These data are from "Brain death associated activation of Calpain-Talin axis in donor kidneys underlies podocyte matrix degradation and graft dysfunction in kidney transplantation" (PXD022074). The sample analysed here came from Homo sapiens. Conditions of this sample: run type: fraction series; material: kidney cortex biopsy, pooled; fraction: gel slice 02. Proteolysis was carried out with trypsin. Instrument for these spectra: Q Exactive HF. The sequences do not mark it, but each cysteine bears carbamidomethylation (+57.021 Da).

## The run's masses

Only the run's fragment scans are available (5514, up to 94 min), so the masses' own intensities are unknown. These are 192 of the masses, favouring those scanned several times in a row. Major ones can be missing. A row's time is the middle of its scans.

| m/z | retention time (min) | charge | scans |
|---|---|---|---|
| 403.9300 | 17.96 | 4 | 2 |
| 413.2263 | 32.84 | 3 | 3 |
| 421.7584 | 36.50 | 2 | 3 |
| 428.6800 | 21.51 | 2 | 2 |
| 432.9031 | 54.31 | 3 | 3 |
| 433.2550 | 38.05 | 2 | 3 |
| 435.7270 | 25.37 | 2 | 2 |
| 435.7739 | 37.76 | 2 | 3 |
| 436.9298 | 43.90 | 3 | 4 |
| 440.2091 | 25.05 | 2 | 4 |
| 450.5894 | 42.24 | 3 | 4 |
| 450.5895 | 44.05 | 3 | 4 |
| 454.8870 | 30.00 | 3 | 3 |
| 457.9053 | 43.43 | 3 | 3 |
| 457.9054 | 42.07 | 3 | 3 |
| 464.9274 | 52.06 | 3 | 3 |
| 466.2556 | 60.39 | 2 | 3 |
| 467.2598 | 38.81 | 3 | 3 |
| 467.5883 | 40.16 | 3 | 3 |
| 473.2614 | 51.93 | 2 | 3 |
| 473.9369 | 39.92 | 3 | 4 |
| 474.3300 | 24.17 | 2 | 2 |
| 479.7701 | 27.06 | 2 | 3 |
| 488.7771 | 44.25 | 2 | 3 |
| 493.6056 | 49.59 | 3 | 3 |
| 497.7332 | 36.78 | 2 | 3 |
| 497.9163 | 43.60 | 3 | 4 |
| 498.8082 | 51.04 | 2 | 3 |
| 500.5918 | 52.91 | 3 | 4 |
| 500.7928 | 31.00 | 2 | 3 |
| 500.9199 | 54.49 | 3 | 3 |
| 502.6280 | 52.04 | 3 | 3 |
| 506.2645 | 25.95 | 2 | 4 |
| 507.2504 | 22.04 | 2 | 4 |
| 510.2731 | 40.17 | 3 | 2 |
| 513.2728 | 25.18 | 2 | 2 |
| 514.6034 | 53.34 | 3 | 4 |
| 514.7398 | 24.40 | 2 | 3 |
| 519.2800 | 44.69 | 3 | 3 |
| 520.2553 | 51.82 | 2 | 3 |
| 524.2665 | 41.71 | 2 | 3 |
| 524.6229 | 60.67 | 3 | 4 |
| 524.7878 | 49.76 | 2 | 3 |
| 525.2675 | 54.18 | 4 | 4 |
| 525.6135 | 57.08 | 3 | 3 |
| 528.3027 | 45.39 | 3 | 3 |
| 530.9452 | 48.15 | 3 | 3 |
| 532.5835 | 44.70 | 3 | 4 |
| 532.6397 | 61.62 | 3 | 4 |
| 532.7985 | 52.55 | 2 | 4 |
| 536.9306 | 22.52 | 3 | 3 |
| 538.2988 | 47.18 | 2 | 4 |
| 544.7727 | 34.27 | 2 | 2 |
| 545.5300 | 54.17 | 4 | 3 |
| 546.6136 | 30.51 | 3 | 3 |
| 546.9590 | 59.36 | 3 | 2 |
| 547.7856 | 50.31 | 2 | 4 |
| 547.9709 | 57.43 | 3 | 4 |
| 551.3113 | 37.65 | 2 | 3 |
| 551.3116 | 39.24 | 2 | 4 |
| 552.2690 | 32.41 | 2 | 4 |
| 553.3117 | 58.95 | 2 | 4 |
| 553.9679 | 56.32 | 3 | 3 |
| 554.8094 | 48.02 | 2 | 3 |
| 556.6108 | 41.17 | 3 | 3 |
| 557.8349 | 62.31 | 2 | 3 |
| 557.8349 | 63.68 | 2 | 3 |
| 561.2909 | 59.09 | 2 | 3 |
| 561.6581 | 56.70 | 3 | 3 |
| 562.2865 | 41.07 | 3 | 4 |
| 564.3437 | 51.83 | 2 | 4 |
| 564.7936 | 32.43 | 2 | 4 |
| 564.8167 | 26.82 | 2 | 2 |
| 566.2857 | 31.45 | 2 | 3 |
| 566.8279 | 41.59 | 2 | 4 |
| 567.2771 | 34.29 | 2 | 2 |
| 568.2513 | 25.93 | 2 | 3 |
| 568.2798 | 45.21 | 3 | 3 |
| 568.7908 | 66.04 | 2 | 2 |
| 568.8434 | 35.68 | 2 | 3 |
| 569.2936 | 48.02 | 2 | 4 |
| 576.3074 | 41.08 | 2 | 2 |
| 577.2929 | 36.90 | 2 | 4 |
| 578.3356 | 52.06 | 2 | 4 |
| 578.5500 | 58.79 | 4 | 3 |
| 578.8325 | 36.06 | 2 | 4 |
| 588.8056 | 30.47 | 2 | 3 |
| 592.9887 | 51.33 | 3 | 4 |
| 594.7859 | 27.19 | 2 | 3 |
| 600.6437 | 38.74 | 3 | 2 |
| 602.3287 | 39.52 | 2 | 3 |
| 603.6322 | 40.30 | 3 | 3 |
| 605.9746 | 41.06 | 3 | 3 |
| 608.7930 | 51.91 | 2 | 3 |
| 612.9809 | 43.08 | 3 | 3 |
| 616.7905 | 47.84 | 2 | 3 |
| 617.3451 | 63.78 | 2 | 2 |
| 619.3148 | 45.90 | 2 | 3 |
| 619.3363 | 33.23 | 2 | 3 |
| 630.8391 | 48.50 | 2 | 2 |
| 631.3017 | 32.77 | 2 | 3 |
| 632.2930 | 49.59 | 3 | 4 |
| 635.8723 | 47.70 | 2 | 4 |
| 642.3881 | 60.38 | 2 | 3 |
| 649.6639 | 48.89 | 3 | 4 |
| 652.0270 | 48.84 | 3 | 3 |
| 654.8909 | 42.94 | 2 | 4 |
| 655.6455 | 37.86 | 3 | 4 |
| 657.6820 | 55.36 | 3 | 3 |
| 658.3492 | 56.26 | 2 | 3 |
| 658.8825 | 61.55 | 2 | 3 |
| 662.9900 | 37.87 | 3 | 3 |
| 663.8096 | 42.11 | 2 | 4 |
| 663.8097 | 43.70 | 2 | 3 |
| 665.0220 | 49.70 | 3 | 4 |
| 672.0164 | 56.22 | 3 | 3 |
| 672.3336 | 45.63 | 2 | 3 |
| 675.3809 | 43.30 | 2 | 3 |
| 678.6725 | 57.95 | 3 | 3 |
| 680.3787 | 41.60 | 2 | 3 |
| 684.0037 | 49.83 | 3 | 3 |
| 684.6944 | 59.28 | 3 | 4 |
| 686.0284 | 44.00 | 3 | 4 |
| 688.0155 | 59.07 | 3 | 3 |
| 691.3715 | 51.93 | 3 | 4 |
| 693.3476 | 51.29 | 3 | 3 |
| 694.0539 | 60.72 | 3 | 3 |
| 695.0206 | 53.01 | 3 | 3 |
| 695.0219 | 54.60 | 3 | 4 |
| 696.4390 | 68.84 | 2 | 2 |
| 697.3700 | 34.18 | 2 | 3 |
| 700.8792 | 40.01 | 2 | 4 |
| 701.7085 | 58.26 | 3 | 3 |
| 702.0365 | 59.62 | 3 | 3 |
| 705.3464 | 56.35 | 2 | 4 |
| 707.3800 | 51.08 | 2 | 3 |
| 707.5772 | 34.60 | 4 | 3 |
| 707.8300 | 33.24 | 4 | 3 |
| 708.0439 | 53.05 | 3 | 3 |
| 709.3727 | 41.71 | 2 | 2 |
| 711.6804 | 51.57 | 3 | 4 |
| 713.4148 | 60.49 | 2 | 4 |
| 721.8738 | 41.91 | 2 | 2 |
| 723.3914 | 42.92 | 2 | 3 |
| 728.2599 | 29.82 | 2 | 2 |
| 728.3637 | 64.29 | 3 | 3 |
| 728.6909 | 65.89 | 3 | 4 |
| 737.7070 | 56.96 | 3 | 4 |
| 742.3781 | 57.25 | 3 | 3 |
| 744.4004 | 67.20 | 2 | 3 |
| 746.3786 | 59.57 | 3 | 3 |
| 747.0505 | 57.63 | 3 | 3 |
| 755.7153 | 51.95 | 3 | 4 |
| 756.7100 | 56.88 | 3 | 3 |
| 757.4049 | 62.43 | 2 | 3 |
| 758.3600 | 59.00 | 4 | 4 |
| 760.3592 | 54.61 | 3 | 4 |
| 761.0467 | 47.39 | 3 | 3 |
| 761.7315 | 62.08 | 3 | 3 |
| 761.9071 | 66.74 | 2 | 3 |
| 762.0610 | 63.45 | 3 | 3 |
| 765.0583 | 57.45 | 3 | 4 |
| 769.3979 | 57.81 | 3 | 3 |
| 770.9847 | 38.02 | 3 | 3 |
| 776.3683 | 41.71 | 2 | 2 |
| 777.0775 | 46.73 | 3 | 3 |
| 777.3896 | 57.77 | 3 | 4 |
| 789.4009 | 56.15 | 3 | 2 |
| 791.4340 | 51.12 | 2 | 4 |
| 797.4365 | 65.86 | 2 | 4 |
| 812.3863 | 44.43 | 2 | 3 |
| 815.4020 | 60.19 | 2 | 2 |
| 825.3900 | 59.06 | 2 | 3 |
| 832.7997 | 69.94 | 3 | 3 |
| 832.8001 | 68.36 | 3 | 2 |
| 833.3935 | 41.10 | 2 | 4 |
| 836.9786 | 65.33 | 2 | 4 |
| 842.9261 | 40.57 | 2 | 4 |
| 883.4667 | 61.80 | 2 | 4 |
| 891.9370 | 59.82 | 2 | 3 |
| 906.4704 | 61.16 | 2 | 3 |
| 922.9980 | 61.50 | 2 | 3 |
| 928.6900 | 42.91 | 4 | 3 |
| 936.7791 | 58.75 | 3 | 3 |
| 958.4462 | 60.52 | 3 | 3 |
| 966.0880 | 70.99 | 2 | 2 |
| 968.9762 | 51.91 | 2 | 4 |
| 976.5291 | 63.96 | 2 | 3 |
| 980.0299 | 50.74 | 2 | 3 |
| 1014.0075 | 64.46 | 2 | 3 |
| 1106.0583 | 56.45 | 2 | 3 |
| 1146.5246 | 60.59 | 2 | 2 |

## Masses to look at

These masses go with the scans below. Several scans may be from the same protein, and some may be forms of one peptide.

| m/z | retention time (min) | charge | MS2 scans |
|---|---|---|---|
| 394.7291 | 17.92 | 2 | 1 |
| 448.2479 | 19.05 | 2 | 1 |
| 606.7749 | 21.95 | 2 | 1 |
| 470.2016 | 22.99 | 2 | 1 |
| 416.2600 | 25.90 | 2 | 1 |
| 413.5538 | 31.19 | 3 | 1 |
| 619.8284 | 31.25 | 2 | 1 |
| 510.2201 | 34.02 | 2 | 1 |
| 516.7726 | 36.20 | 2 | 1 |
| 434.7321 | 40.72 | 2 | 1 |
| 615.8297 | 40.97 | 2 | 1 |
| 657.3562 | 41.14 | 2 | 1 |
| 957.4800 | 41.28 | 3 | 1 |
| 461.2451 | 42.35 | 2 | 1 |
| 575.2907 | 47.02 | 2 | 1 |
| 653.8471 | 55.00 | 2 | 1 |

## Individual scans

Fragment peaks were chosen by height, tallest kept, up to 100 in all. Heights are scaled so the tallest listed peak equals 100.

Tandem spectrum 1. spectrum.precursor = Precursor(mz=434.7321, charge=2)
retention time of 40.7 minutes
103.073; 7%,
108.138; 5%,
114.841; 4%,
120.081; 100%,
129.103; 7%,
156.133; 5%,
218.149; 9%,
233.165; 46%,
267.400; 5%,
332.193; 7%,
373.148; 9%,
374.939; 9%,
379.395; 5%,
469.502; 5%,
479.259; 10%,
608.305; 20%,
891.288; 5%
Rank 1: FIEFNAK
How sure: 0.99
Alternative assignments: none found
Source protein: Nesprin-2 (SYNE2, Q8WXH0)
Annotation: y2 at 218.149, y3 at 332.193, y4 at 479.259, y5 at 608.305, y1-H2O at 129.103, a2 at 233.165, imm(F) at 120.081

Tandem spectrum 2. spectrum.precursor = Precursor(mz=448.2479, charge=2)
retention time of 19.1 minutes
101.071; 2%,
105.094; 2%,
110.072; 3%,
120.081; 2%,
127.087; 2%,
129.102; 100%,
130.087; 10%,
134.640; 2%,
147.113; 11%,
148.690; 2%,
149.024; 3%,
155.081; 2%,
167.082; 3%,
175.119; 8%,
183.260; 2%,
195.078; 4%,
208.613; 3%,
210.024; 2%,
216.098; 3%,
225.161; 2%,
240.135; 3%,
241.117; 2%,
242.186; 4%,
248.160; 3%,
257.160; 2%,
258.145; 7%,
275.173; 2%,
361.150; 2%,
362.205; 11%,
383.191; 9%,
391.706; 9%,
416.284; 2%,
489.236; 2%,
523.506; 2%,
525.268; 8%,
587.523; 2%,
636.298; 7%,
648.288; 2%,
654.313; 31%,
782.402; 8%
Rank 1: LKEYSQK
How sure: 0.99
Alternative assignments: none found
Source protein: E3 ubiquitin-protein ligase UBR4 (UBR4, Q5T4S7)
Annotation: y1 at 147.113, y2 at 275.173, y3 at 362.205, y4 at 525.268, y5 at 654.313, y6 at 782.402, y6++ at 391.706, b2 at 242.186, y1-H2O at 129.102, y1-NH3 at 130.087, y2-H2O at 257.160, y2-NH3 at 258.145, y5-H2O at 636.298, y6-NH3++ at 383.191, b2-NH3 at 225.161, int SQ at 216.098, imm(Q) at 101.071

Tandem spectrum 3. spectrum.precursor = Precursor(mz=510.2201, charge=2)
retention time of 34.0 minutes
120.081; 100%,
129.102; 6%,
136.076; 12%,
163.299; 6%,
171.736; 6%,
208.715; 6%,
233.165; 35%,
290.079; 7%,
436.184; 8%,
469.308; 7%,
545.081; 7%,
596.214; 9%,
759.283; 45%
Rank 1: FLYCCEK
How sure: 0.98
Alternative assignments: none found
Source protein: Nesprin-2 (SYNE2, Q8WXH0)
Annotation: y3 at 436.184, y4 at 596.214, y5 at 759.283, y1-H2O at 129.102, a2 at 233.165, int CE at 290.079, imm(F) at 120.081, imm(Y) at 136.076

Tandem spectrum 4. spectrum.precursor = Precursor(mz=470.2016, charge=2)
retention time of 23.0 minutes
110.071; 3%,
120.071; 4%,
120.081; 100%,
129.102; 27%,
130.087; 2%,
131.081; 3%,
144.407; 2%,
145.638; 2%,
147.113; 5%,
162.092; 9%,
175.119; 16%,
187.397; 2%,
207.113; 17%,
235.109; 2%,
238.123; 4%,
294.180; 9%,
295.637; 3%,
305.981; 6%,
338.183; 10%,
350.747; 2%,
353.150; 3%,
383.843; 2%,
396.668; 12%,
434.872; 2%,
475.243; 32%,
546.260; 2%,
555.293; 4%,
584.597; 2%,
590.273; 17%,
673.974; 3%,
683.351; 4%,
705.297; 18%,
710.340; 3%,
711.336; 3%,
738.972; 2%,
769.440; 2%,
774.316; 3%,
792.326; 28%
Rank 1: FSDDHYR
How sure: 0.99
Alternative assignments: none found
Source protein: NAD(P) transhydrogenase, mitochondrial (NNT, Q13423)
Annotation: y1 at 175.119, y2 at 338.183, y3 at 475.243, y4 at 590.273, y4++ at 295.637, y5 at 705.297, y5++ at 353.150, y6 at 792.326, y6++ at 396.668, b2 at 235.109, y6-H2O at 774.316, a2 at 207.113, imm(H) at 110.071, imm(F) at 120.081

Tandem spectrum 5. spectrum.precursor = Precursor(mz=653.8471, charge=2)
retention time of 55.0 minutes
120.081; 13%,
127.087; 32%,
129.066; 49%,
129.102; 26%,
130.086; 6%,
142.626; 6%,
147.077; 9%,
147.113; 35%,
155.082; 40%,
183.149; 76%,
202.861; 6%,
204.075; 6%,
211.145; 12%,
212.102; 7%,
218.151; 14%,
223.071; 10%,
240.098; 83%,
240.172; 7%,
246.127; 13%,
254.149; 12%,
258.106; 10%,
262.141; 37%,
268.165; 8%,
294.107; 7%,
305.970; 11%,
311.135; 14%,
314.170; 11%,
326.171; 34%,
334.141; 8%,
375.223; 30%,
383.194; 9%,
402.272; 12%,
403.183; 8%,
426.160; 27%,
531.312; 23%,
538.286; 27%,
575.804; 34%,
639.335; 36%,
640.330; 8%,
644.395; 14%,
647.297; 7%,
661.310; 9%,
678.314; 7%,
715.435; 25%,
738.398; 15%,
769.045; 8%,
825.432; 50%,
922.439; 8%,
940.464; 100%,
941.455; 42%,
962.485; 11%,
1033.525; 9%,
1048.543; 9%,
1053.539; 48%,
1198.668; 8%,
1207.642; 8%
Rank 1: VGPLDSVTYLDK
How sure: 0.99
Alternative assignments: none found
Source protein: Nesprin-2 (SYNE2, Q8WXH0)
Annotation: y1 at 147.113, y2 at 262.141, y3 at 375.223, y4 at 538.286, y5 at 639.335, y6 at 738.398, y7 at 825.432, y8 at 940.464, y9 at 1053.539, y10++ at 575.804, b3 at 254.149, y1-NH3 at 130.086, y8-H2O at 922.439, a2 at 129.102, int GPL at 268.165, int PLD at 326.171, int GPLD at 383.194, int DSVT at 403.183
Probable second peptide in the scan: EQADFALEALAK, 2+, precursor 653.34. Ions: y2 at 218.151, b2 at 258.106, y4 at 402.272, y5 at 531.312, y6 at 644.395, y7 at 715.435

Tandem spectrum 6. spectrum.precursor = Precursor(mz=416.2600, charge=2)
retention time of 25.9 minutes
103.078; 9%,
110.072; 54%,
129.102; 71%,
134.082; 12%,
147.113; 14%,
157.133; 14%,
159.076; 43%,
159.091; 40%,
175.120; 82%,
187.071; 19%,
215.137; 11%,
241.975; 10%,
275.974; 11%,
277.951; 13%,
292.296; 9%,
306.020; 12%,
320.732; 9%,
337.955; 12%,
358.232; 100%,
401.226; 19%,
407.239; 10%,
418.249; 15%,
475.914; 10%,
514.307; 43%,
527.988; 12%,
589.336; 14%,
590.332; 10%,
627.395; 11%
Rank 1: no reliable match

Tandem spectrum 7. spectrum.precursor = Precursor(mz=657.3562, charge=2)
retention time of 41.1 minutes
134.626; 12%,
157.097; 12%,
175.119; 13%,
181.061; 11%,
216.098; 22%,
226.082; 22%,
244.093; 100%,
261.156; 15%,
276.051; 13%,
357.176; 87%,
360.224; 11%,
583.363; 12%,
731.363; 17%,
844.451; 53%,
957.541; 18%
Rank 1: NELLLNQEVNK
How sure: 0.99
Alternative assignments: none found
Source protein: Nesprin-2 (SYNE2, Q8WXH0)
Annotation: y2 at 261.156, y3 at 360.224, y6 at 731.363, y7 at 844.451, y8 at 957.541, b2 at 244.093, b3 at 357.176, b2-H2O at 226.082, a2 at 216.098

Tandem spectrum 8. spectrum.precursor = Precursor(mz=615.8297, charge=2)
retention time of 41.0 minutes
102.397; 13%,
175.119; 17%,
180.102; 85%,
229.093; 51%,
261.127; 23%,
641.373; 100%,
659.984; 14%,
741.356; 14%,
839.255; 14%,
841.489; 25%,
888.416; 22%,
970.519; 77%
Rank 1: IM[Oxidation]ESLPQIQR
How sure: 0.90
Alternative assignments: none found
Source protein: Nesprin-2 (SYNE2, Q8WXH0)
Annotation: y1 at 175.119, y5 at 641.373, y7 at 841.489, b2 at 261.127

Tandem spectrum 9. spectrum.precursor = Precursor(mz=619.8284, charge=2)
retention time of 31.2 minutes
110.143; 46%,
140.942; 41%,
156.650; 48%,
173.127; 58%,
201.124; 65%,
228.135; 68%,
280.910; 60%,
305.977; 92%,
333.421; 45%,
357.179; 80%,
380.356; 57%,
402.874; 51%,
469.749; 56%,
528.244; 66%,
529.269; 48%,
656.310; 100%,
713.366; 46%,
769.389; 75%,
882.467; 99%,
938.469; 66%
Rank 1: LNELLQEHSR
How sure: 0.99
Alternative assignments: none found
Source protein: Solute carrier family 12 member 1 (SLC12A1, Q13621)
Annotation: y4 at 528.244, y5 at 656.310, y6 at 769.389, y7 at 882.467, b2 at 228.135, b3 at 357.179

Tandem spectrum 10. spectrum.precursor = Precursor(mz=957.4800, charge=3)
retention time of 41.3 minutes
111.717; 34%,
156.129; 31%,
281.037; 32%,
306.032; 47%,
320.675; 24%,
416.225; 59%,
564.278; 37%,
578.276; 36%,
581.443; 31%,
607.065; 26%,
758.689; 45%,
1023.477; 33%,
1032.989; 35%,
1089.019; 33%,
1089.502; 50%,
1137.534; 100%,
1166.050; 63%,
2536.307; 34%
Rank 1: no peptide assigned

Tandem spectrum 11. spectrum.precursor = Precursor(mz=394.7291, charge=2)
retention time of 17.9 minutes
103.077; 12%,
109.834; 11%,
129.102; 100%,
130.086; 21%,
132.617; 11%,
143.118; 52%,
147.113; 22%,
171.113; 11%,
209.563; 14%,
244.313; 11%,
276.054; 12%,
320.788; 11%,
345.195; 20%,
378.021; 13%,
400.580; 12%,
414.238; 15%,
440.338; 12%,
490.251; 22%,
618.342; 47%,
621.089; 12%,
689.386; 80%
Rank 1: VAKDVEK
How sure: 0.99
Alternative assignments: none found
Source protein: Nesprin-2 (SYNE2, Q8WXH0)
Annotation: y1 at 147.113, y4 at 490.251, y5 at 618.342, y6 at 689.386, y6++ at 345.195, b2 at 171.113, b4 at 414.238, y1-H2O at 129.102, y1-NH3 at 130.086, a2 at 143.118

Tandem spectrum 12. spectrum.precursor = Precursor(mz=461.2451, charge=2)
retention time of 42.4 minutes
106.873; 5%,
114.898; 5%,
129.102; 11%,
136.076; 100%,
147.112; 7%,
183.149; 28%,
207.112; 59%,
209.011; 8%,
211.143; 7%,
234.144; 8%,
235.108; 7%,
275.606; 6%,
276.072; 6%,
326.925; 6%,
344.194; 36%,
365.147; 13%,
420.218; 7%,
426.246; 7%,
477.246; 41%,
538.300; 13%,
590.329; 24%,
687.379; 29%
Rank 1: YAPLGWSK
How sure: 0.99
Alternative assignments: none found
Source protein: Cytoplasmic dynein 1 heavy chain 1 (DYNC1H1, Q14204)
Annotation: y1 at 147.112, y2 at 234.144, y3 at 420.218, y4 at 477.246, y5 at 590.329, y6 at 687.379, y6++ at 344.194, b2 at 235.108, y1-H2O at 129.102, a2 at 207.112, int PL-CO at 183.149, int PL at 211.143, imm(Y) at 136.076

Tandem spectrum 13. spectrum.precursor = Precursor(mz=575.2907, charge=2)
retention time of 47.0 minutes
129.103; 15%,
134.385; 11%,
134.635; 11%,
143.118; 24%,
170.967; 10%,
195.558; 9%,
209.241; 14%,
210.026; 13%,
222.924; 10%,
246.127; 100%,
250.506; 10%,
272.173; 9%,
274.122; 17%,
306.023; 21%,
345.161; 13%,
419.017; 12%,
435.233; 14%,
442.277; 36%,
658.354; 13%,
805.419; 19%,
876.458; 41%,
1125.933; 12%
Rank 1: CLAFTDVAPR
How sure: 0.99
Alternative assignments: none found
Source protein: Diamine oxidase [copper-containing] (AOC1, P19801)
Annotation: y2 at 272.173, y4 at 442.277, y6 at 658.354, y7 at 805.419, y8 at 876.458, b2 at 274.122, b3 at 345.161, a2 at 246.127

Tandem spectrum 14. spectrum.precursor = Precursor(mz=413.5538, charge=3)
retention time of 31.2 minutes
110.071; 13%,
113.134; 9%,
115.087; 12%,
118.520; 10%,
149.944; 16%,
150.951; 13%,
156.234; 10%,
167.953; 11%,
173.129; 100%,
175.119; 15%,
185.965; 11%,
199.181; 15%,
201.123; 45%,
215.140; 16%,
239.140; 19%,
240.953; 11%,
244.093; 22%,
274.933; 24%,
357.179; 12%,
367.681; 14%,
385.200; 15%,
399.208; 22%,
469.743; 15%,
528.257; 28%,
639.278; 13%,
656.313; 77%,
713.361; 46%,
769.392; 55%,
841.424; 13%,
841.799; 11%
The same neutral mass as scan 9, at another charge and at about the same time. Recurring here: scan 9's b3, y4, y5 and y6.
Rank 1: LNELLQEHSR
How sure: 0.99
Alternative assignments: none found
Source protein: Solute carrier family 12 member 1 (SLC12A1, Q13621)
Annotation: y1 at 175.119, y3 at 399.208, y4 at 528.257, y5 at 656.313, y6 at 769.392, y6++ at 385.200, b3 at 357.179, y5-NH3 at 639.278, imm(H) at 110.071

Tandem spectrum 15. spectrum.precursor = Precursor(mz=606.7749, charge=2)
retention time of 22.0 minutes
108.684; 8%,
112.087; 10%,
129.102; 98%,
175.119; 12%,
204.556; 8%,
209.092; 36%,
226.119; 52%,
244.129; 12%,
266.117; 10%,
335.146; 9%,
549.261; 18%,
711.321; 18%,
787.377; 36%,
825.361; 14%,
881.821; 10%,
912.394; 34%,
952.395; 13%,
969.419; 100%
Rank 1: DKGSNTFQCR
How sure: 0.99
Alternative assignments: none found
Source protein: Nesprin-2 (SYNE2, Q8WXH0)
Annotation: y1 at 175.119, y2 at 335.146, y5 at 711.321, y6 at 825.361, y7 at 912.394, y8 at 969.419, y9++ at 549.261, b2 at 244.129, y8-NH3 at 952.395, b2-H2O at 226.119, imm(R-NH3) at 112.087

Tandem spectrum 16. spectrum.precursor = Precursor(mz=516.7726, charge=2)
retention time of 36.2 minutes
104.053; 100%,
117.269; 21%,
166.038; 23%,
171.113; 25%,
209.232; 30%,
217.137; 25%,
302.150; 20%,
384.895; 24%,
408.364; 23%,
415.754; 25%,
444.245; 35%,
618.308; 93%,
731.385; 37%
Rank 1: LGMISSPEAK
How sure: 0.90
Alternative assignments: none found
Source protein: Nesprin-2 (SYNE2, Q8WXH0)
Annotation: y4 at 444.245, y6 at 618.308, y7 at 731.385, b2 at 171.113, b3 at 302.150, imm(M) at 104.053

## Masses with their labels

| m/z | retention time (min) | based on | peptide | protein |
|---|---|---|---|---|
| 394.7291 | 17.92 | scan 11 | VAKDVEK | SYNE2 |
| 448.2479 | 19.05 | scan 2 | LKEYSQK | UBR4 |
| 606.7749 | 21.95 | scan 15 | DKGSNTFQCR | SYNE2 |
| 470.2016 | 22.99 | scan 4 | FSDDHYR | NNT |
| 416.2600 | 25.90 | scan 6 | not assigned | - |
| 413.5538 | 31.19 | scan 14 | LNELLQEHSR | SLC12A1 |
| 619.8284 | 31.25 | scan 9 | LNELLQEHSR | SLC12A1 |
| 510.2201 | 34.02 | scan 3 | FLYCCEK | SYNE2 |
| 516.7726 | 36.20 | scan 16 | LGMISSPEAK | SYNE2 |
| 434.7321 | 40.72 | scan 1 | FIEFNAK | SYNE2 |
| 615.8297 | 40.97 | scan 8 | IM[Oxidation]ESLPQIQR | SYNE2 |
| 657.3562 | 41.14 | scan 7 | NELLLNQEVNK | SYNE2 |
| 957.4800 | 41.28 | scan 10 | not assigned | - |
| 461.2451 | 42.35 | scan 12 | YAPLGWSK | DYNC1H1 |
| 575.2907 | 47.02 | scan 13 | CLAFTDVAPR | AOC1 |
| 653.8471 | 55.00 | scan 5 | VGPLDSVTYLDK | SYNE2 |

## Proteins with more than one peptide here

- Scans 1, 3, 5, 7, 8, 11, 15 and 16: 8 peptides of Nesprin-2 (SYNE2, Q8WXH0). These scans cover residues 82-91, 735-741, 2548-2559, 2965-2975, 3317-3326, 3878-3887, 4401-4407 and 5598-5604 of its 6885 residues.